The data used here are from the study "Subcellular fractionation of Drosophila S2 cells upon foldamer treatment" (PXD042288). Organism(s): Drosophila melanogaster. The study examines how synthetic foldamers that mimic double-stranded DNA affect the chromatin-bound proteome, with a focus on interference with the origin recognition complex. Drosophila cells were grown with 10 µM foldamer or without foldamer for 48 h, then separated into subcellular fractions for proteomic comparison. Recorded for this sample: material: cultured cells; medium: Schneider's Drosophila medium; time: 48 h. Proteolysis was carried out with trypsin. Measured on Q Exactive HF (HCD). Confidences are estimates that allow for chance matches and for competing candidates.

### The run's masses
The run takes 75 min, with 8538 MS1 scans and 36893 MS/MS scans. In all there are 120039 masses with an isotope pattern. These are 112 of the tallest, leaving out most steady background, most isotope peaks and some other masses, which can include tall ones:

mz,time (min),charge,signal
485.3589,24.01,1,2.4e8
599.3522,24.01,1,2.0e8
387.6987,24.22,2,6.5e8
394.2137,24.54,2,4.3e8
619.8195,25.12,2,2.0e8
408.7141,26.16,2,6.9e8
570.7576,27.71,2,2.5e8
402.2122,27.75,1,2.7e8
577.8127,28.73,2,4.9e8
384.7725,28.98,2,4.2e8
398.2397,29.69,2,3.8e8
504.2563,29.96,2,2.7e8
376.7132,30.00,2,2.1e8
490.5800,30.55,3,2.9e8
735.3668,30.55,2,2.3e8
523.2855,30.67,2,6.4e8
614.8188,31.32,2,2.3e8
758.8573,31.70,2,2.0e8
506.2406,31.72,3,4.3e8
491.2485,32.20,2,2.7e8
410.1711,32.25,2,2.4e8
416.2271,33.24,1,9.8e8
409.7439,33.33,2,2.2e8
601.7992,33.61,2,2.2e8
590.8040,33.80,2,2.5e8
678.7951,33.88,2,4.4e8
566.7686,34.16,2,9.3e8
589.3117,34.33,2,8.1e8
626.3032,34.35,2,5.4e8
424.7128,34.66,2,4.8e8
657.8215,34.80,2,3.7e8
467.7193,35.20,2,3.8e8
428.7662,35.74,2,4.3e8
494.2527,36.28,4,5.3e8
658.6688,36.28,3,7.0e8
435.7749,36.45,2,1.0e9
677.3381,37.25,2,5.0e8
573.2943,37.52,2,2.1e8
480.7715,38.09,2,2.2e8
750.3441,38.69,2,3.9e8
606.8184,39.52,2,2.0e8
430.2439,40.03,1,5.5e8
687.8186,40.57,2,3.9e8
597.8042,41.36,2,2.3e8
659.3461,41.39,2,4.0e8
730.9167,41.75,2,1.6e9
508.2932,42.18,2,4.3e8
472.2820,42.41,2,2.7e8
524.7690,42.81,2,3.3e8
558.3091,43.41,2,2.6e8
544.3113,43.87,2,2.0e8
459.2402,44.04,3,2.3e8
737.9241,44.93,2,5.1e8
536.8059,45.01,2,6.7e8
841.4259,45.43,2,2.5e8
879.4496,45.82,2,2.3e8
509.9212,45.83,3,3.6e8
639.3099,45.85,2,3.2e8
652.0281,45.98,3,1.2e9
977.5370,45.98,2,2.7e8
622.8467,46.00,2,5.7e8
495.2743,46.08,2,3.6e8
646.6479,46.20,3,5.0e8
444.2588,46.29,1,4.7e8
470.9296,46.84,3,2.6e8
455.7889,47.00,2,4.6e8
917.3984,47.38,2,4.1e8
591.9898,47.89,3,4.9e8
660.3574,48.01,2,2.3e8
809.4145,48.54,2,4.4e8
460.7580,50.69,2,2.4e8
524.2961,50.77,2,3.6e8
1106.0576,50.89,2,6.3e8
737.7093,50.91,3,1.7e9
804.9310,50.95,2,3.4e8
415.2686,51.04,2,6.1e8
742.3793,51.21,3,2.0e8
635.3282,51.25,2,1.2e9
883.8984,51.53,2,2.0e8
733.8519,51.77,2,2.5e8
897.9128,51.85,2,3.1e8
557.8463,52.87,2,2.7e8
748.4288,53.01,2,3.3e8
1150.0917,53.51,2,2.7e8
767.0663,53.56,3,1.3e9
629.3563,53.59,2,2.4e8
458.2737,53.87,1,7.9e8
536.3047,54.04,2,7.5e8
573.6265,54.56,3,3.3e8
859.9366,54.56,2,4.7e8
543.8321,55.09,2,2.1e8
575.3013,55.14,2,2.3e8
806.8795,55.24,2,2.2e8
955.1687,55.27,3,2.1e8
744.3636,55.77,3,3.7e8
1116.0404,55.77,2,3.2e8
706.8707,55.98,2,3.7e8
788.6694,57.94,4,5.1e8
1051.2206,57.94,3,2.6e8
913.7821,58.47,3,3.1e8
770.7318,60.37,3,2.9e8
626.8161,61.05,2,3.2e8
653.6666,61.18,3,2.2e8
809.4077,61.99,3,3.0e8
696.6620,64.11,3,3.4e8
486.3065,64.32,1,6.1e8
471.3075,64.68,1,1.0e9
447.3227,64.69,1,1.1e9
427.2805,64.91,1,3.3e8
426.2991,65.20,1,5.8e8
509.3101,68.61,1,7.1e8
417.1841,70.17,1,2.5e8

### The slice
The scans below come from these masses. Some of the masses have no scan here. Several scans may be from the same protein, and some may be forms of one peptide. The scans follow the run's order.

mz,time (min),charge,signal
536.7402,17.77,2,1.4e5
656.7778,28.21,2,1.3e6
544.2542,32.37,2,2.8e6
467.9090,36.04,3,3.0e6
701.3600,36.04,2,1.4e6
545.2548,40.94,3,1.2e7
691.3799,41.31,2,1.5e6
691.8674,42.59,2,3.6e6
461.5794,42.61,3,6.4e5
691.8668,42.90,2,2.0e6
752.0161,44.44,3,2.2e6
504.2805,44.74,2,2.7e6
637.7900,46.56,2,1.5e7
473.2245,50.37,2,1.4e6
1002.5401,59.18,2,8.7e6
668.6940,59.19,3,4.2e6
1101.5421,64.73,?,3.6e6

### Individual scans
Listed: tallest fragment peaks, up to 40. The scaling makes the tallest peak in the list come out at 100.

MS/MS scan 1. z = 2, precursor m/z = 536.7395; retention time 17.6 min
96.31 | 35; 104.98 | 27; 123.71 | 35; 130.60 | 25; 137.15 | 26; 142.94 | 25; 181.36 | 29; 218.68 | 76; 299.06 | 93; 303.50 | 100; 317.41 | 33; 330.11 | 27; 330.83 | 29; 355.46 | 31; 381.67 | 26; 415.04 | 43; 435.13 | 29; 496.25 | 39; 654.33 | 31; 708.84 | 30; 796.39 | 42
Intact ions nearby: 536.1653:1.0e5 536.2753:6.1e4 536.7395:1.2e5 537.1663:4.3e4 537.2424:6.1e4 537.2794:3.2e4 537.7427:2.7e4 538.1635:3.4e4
Ions assigned: 796.39 is y8 | 496.25 is y4 | 654.33 is y6 | 330.11 is b3-H2O
Peptide matches:
  EM(+15.99)AASAPHDK [0.90]

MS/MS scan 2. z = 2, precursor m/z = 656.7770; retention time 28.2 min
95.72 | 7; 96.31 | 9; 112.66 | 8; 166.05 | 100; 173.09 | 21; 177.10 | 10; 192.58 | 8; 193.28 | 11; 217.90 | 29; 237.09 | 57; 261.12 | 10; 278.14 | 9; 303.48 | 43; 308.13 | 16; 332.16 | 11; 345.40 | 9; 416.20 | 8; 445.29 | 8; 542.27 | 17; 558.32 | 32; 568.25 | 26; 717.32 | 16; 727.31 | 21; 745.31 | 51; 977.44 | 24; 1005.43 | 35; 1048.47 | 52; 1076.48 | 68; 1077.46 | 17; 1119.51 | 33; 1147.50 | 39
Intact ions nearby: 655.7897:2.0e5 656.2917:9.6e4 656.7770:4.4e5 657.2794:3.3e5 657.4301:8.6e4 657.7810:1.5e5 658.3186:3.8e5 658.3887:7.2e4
Ions assigned: 166.05 is y1 | 1076.48 is b10 | 237.09 is y2 | 1048.47 is a10 | 745.31 is b7 | 1147.50 is b11 | 1005.43 is b9 | 1119.51 is a11 | 568.25 is y5 | 173.09 is y2-CH4SO | 727.31 is b7-H2O | 717.32 is a7 | 308.13 is y3 | 332.16 is internal PYA | 261.12 is internal PY
Peptide matches:
  ADRDEASPYAAM(+15.99) [0.80]
  anything else [0.20]

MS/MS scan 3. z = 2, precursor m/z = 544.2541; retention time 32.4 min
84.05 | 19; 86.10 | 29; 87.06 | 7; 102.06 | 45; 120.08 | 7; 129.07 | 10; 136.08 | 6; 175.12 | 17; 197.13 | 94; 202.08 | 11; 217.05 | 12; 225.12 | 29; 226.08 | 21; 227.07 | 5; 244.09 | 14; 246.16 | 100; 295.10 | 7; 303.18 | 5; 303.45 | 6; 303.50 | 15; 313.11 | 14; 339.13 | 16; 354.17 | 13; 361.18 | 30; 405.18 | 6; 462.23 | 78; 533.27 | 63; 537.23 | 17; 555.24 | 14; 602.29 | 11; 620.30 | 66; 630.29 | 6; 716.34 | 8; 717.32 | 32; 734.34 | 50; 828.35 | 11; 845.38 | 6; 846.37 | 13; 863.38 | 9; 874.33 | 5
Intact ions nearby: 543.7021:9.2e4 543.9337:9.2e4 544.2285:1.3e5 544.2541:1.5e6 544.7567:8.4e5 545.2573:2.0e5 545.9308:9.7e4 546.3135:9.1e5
Ions assigned: 246.16 is y2 | 197.13 is a2 | 462.23 is y4 | 620.30 is y6 | 533.27 is y5 | 734.34 is y7 | 102.06 is immonium E | 717.32 is y7-NH3 | 361.18 is y3 | 225.12 is b2 | 86.10 is immonium L/I | 226.08 is internal EN-H2O | 84.05 is a1 | 175.12 is y1 | 537.23 is b5-H2O | 244.09 is internal EN | 555.24 is b5 | 846.37 is y8-NH3 | 354.17 is b3 | 602.29 is y6-H2O | 202.08 is internal NS | 863.38 is y8 | 716.34 is y7-H2O | 87.06 is immonium N | 845.38 is y8-H2O
Peptide matches:
  (-17.03)-QIENSATDAR [0.99]

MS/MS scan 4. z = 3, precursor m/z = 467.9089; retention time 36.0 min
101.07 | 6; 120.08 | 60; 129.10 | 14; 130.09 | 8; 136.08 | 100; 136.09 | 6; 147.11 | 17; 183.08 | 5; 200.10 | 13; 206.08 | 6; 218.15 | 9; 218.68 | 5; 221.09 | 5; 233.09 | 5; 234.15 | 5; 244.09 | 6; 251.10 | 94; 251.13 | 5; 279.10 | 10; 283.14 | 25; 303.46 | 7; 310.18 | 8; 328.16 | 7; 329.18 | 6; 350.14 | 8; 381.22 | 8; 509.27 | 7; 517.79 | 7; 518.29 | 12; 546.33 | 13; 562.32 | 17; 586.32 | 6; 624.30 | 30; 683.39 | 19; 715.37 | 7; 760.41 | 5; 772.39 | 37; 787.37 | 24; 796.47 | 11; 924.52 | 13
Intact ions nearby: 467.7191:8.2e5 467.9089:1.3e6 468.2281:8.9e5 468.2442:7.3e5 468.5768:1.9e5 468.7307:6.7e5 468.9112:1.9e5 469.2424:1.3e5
Ions assigned: 136.08 is immonium Y | 251.10 is a2 | 683.39 is y6 | 147.11 is y1 | 562.32 is y10²⁺ | 129.10 is y1-H2O | 546.33 is y5 | 200.10 is internal AQ | 924.52 is y8 | 518.29 is y9-NH3²⁺ | 796.47 is y7 | 279.10 is b2 | 218.15 is y2 | 350.14 is b3 | 130.09 is y1-NH3 | 517.79 is y9-H2O²⁺ | 328.16 is internal AQQ | 101.07 is immonium Q | 329.18 is y3-NH3
Peptide matches:
  DYAQQLHSIQAK [0.99]
Probably mixed in: FYDQFSK, charge 2, m/z 467.72; its peaks: 234.15 is y2 | 381.22 is y3 | 509.27 is y4 | 624.30 is y5 | 787.37 is y6

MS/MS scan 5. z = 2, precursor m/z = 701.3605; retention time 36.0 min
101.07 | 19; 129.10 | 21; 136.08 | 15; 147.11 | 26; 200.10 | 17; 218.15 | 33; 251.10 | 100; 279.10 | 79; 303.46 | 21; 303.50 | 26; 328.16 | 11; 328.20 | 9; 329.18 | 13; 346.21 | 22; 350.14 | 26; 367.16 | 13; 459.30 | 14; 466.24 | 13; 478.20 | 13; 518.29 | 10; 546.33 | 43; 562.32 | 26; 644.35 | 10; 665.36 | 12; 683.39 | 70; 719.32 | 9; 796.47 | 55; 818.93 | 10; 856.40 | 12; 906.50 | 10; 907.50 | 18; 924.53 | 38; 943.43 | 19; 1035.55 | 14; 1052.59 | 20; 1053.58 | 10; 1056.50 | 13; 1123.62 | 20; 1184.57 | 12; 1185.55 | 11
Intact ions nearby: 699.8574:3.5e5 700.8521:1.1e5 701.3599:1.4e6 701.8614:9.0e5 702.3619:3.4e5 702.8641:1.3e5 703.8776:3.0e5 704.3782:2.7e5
The same neutral mass as scan 4, in a different charge state and at about the same time. Shared peaks include scan 4's b3, y1, y2, y5, y6, y7, y8 and y10²⁺.
Ions assigned: 251.10 is a2 | 279.10 is b2 | 683.39 is y6 | 796.47 is y7 | 546.33 is y5 | 924.53 is y8 | 218.15 is y2 | 562.32 is y10²⁺ | 147.11 is y1 | 350.14 is b3 | 346.21 is y3 | 129.10 is y1-H2O | 1123.62 is y10 | 1052.59 is y9 | 101.07 is immonium Q | 943.43 is b8 | 907.50 is y8-NH3 | 200.10 is internal AQ | 136.08 is immonium Y | 459.30 is y4 | 1035.55 is y9-NH3 | 1056.50 is b9 | 466.24 is internal QLHS | 478.20 is b4 | 329.18 is y3-NH3 | 1184.57 is b10 | 856.40 is b7 | 328.16 is internal AQQ | 518.29 is y9-NH3²⁺ | 328.20 is y3-H2O
Peptide matches:
  DYAQQLHSIQAK [0.99]

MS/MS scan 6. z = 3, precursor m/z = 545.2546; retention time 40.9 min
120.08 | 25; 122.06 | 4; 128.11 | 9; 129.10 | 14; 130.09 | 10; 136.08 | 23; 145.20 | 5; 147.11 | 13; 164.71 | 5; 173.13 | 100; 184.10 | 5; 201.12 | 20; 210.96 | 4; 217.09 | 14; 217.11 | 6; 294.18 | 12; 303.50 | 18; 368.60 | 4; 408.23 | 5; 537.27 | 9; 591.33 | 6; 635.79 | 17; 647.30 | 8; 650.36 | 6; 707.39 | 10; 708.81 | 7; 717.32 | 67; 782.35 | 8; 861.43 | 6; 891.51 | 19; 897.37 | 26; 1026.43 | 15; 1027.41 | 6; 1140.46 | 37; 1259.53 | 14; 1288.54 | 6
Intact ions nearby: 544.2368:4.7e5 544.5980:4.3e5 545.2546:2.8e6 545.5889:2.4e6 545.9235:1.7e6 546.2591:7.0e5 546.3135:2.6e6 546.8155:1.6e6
Ions assigned: 173.13 is a2 | 717.32 is y11²⁺ | 120.08 is immonium F | 136.08 is immonium Y | 201.12 is b2 | 635.79 is y10²⁺ | 129.10 is y1-H2O | 147.11 is y1 | 294.18 is y2 | 130.09 is y1-NH3 | 537.27 is y4 | 708.81 is y11-NH3²⁺ | 408.23 is y3
Peptide matches:
  SIYGERFEDENFK [0.99]

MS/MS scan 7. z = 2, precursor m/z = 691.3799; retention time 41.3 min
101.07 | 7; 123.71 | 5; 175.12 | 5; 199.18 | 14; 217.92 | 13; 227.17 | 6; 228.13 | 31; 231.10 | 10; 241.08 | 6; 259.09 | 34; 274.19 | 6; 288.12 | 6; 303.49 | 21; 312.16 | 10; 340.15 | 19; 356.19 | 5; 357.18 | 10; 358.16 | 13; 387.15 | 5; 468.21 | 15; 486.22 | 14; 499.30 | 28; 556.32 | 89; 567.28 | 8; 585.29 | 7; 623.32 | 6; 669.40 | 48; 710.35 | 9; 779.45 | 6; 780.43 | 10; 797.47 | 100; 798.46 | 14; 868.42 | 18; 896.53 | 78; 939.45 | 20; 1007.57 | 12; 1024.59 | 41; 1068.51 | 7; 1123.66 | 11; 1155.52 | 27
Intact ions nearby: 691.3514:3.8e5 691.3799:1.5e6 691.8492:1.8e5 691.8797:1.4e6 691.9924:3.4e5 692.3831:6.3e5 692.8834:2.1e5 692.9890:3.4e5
Ions assigned: 797.47 is y7 | 556.32 is y5 | 896.53 is y8 | 669.40 is y6 | 1024.59 is y9 | 259.09 is b2 | 228.13 is internal VQ | 499.30 is y4 | 340.15 is b3-H2O | 468.21 is b4-H2O | 486.22 is b4 | 358.16 is b3 | 1007.57 is y9-NH3 | 1123.66 is y10 | 231.10 is a2 | 780.43 is y7-NH3 | 357.18 is internal EVQ | 567.28 is b5-H2O | 585.29 is b5 | 101.07 is immonium Q | 274.19 is y2 | 241.08 is b2-H2O | 356.19 is internal QVQ | 175.12 is y1
Peptide matches:
  EEVQVQLGPQVR [0.90]

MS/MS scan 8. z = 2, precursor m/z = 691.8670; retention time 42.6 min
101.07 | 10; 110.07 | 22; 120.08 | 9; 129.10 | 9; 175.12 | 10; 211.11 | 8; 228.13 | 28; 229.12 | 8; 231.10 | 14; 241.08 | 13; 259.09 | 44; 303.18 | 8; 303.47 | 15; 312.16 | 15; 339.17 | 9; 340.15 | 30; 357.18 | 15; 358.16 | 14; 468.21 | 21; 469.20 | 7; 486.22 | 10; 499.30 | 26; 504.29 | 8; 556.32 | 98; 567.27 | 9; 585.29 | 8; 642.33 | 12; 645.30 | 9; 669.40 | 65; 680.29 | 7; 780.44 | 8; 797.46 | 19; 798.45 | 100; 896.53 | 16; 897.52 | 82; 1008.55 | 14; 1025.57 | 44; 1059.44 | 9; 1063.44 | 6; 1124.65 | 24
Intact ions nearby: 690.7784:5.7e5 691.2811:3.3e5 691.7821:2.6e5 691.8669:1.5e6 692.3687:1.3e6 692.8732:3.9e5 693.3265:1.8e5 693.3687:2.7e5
Compared with scan 7, this peptide measures about 0.97 Da heavier. Recurring here: that scan's b2, b3, b4, b5, y1, y4, y5 and y6. Moved by the same mass: that scan's y7 to 798.45, y8 to 897.52, y9 to 1025.57, y10 to 1124.65.
Ions assigned: 798.45 is y7 | 556.32 is y5 | 897.52 is y8 | 669.40 is y6 | 259.09 is b2 | 1025.57 is y9 | 340.15 is b3-H2O | 228.13 is internal VQ | 499.30 is y4 | 1124.65 is y10 | 468.21 is b4-H2O | 357.18 is internal EVQ | 358.16 is b3 | 231.10 is a2 | 1008.55 is y9-NH3 | 241.08 is b2-H2O | 101.07 is immonium Q | 486.22 is b4 | 175.12 is y1 | 567.27 is b5-H2O | 339.17 is internal EVQ-H2O | 585.29 is b5 | 229.12 is internal EV | 211.11 is internal EV-H2O | 469.20 is b4-NH3
Peptide matches:
  EEVQVQ(+0.98)LGPQVR [0.99]

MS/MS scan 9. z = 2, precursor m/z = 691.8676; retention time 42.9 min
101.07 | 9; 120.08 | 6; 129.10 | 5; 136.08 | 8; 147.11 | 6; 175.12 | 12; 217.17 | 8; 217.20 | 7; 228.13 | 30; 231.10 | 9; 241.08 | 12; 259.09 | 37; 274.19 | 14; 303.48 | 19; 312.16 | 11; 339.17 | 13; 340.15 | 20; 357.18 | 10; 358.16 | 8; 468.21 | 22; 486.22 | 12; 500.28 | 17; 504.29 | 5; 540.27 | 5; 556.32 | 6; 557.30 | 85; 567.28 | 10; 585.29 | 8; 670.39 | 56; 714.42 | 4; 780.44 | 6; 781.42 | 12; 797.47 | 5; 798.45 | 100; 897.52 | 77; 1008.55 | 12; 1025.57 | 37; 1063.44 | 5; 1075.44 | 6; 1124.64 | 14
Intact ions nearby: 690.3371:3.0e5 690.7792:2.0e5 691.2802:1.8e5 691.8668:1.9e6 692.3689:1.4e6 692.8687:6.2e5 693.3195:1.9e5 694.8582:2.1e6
The same precursor as scan 8 and at about the same time. A modification may sit on another residue here, which would move the fragments between the two sites. Recurring here: that scan's b3, b4, b5, y1, y7, y8, y9 and y10.
Ions assigned: 798.45 is y7 | 557.30 is y5 | 897.52 is y8 | 670.39 is y6 | 1025.57 is y9 | 259.09 is b2 | 228.13 is internal VQ | 468.21 is b4-H2O | 340.15 is b3-H2O | 500.28 is y4 | 274.19 is y2 | 1124.64 is y10 | 339.17 is internal EVQ-H2O | 486.22 is b4 | 241.08 is b2-H2O | 781.42 is y7-NH3 | 175.12 is y1 | 1008.55 is y9-NH3 | 567.28 is b5-H2O | 357.18 is internal EVQ | 101.07 is immonium Q | 231.10 is a2 | 585.29 is b5 | 358.16 is b3 | 540.27 is y5-NH3
Peptide matches:
  EEVQVQLGPQ(+0.98)VR [0.98]

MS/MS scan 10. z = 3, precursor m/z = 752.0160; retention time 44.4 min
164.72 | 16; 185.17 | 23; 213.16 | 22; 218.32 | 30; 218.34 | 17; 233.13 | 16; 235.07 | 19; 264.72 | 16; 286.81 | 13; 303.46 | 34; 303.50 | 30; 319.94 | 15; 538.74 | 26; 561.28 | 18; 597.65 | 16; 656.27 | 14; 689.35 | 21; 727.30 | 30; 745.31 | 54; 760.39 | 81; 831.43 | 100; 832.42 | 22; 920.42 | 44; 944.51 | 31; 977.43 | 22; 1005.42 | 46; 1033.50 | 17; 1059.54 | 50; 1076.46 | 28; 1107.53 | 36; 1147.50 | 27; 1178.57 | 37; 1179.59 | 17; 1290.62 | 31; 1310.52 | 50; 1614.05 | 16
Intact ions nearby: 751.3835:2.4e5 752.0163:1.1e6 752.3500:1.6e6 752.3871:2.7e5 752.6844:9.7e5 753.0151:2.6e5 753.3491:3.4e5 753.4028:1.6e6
Ions assigned: 831.43 is y8 | 760.39 is y7 | 745.31 is b7 | 1310.52 is b12 | 1005.42 is b9 | 1178.57 is y11 | 1107.53 is y10 | 944.51 is y9 | 727.30 is b7-H2O | 1076.46 is b10 | 1147.50 is b11 | 538.74 is b10²⁺ | 977.43 is a9 | 689.35 is y6 | 235.07 is internal AM(+31.99) | 561.28 is y5
Peptide matches:
  ADRDEASPYAAM(+31.99)LAAQDVAEK [0.40]
  anything else [0.60]

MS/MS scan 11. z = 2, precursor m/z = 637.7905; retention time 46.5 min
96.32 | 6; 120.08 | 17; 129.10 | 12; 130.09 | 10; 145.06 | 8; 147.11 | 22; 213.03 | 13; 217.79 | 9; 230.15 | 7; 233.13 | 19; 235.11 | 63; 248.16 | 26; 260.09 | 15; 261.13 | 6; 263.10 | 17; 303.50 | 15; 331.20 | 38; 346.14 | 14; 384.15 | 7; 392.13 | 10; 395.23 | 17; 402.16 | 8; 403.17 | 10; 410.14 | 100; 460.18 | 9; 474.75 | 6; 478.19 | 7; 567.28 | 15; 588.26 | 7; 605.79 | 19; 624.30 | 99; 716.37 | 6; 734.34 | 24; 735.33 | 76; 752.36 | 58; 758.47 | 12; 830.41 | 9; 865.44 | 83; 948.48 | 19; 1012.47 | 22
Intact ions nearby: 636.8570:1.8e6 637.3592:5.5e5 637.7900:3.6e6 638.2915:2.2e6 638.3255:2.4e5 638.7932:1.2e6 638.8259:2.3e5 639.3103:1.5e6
Ions assigned: 410.14 is b3 | 624.30 is y6 | 865.44 is y8 | 735.33 is y7-NH3 | 235.11 is a2 | 752.36 is y7 | 248.16 is y2 | 734.34 is y7-H2O | 1012.47 is y9 | 147.11 is y1 | 233.13 is internal M(+15.99)I-CO | 948.48 is y9-CH4SO | 605.79 is precursor-CH4SO²⁺ | 120.08 is immonium F | 263.10 is b2 | 395.23 is y3 | 567.28 is y5 | 346.14 is b3-CH4SO | 129.10 is y1-H2O | 130.09 is y1-NH3 | 392.13 is b3-H2O | 230.15 is y2-H2O | 261.13 is internal M(+15.99)I
Peptide matches:
  DFM(+15.99)IQGGDFTK [0.99]

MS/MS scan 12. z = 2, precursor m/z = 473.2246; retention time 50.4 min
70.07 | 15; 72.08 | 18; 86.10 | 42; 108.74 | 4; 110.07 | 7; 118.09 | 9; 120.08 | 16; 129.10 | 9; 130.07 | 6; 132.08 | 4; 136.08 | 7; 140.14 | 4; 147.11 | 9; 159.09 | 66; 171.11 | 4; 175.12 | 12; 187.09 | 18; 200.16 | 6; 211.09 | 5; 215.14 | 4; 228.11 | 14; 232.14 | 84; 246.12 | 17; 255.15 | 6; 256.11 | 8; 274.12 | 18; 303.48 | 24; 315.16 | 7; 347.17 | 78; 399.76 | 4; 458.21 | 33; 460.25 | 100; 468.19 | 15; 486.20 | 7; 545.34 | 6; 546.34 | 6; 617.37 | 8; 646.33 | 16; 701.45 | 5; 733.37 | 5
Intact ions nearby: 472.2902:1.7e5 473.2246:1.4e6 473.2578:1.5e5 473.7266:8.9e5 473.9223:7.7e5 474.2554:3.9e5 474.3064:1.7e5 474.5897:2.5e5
Ions assigned: 460.25 is y4 | 232.14 is y2 | 347.17 is y3 | 159.09 is immonium W | 86.10 is immonium L/I | 458.21 is a4 | 274.12 is internal SW | 246.12 is internal SW-CO | 646.33 is y5 | 468.19 is b4-H2O | 175.12 is y1 | 256.11 is internal SW-H2O | 315.16 is y5-NH3²⁺ | 486.20 is b4 | 733.37 is y6
Peptide matches:
  (-17.03)-QTSWLDGR [0.99]

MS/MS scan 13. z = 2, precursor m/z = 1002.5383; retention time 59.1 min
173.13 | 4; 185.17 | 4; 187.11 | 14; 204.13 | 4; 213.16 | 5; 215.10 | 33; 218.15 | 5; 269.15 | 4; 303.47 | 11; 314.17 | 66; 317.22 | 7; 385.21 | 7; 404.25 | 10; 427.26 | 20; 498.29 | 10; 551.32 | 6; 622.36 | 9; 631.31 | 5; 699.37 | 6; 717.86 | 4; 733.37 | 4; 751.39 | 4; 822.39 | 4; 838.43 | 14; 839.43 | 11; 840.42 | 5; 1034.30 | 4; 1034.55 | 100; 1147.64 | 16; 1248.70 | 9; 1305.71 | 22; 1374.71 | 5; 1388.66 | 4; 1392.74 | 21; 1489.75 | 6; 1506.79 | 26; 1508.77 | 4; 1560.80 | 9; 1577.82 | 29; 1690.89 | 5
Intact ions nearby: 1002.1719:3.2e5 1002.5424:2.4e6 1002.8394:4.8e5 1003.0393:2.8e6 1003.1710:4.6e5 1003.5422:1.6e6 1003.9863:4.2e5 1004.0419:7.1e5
Ions assigned: 1034.55 is y10 | 314.17 is b3 | 215.10 is b2 | 1577.82 is y16 | 1506.79 is y15 | 1305.71 is y13 | 1392.74 is y14 | 427.26 is b4 | 1147.64 is y11 | 838.43 is y8 | 187.11 is a2 | 839.43 is b9-H2O | 498.29 is b5 | 404.25 is y4 | 1560.80 is y16-NH3 | 622.36 is y6 | 317.22 is y3 | 1489.75 is y15-NH3 | 551.32 is y5 | 699.37 is b7 | 840.42 is b9-NH3 | 1690.89 is y17 | 213.16 is internal VI | 218.15 is y2 | 631.31 is internal PVSEAF | 1374.71 is y14-H2O | 185.17 is internal VI-CO | 751.39 is y7
Peptide matches:
  DVVIANSGTLPVSEAFSVAK [0.99]

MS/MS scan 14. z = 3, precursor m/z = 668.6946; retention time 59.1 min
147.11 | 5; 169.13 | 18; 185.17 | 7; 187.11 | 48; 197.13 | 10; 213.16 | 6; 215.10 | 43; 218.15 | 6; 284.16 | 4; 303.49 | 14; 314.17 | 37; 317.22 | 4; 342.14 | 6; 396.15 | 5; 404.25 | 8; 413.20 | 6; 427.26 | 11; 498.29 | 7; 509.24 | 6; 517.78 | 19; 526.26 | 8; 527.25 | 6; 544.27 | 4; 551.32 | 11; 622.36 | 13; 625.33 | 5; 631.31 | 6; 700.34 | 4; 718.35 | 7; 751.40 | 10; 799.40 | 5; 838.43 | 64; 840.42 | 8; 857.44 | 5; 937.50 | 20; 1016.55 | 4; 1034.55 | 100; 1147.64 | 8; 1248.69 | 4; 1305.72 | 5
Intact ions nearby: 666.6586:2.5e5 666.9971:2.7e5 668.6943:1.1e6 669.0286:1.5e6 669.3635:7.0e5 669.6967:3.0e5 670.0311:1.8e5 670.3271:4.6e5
The same neutral mass as scan 13, in a different charge state and at about the same time. Recurring here: that scan's y4, y5, y6, y7, y8, y10, y11 and y13.
Ions assigned: 1034.55 is y10 | 838.43 is y8 | 187.11 is a2 | 215.10 is b2 | 314.17 is b3 | 937.50 is y9 | 517.78 is y10²⁺ | 169.13 is internal PV-CO | 622.36 is y6 | 427.26 is b4 | 551.32 is y5 | 751.40 is y7 | 197.13 is internal PV | 1147.64 is y11 | 404.25 is y4 | 185.17 is internal VI-CO | 498.29 is b5 | 218.15 is y2 | 213.16 is internal VI | 631.31 is internal PVSEAF | 147.11 is y1 | 857.44 is b9 | 1305.72 is y13 | 1016.55 is y10-H2O | 317.22 is y3 | 284.16 is internal PVS | 1248.69 is y12
Peptide matches:
  DVVIANSGTLPVSEAFSVAK [0.99]

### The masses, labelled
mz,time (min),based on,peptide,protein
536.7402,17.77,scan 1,EM(+15.99)AASAPHDK,Ntan1
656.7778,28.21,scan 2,ADRDEASPYAAM(+15.99) (uncertain),"RpS14a, if the peptide is right"
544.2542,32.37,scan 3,(-17.03)-QIENSATDAR,Peptidyl-prolyl cis-trans isomerase (Q9W227)
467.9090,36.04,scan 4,DYAQQLHSIQAK,Ntan1
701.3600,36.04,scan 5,DYAQQLHSIQAK,Ntan1
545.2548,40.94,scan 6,SIYGERFEDENFK,Peptidyl-prolyl cis-trans isomerase (Q9W227)
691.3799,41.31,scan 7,EEVQVQLGPQVR,RpS14a
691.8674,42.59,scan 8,EEVQVQ(+0.98)LGPQVR,RpS14a
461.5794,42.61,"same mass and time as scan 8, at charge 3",EEVQVQ(+0.98)LGPQVR,RpS14a
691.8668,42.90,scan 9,EEVQVQLGPQ(+0.98)VR,RpS14a
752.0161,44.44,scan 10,ADRDEASPYAAM(+31.99)LAAQDVAEK (only a guess),"RpS14a, if the peptide is right"
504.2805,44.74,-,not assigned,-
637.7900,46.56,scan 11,DFM(+15.99)IQGGDFTK,Peptidyl-prolyl cis-trans isomerase (Q9W227)
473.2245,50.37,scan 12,(-17.03)-QTSWLDGR,Peptidyl-prolyl cis-trans isomerase (Q9W227)
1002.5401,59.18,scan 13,DVVIANSGTLPVSEAFSVAK,Peptidyl-prolyl cis-trans isomerase (Q9W227)
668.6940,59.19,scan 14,DVVIANSGTLPVSEAFSVAK,Peptidyl-prolyl cis-trans isomerase (Q9W227)
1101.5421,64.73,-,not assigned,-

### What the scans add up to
- Scans 1, 4 and 5: 2 peptides of N-terminal amidohydrolase 1, isoform C (Ntan1, Q7KIS4). These scans cover residues 29-40 and 54-63 of its 310 residues.
- Scans 3, 6, 11, 12, 13 and 14: 5 peptides of Peptidyl-prolyl cis-trans isomerase (Dmel\CG2852, Q9W227). These scans cover residues 84-94, 102-114, 143-150, 166-175 and 181-200 of its 205 residues.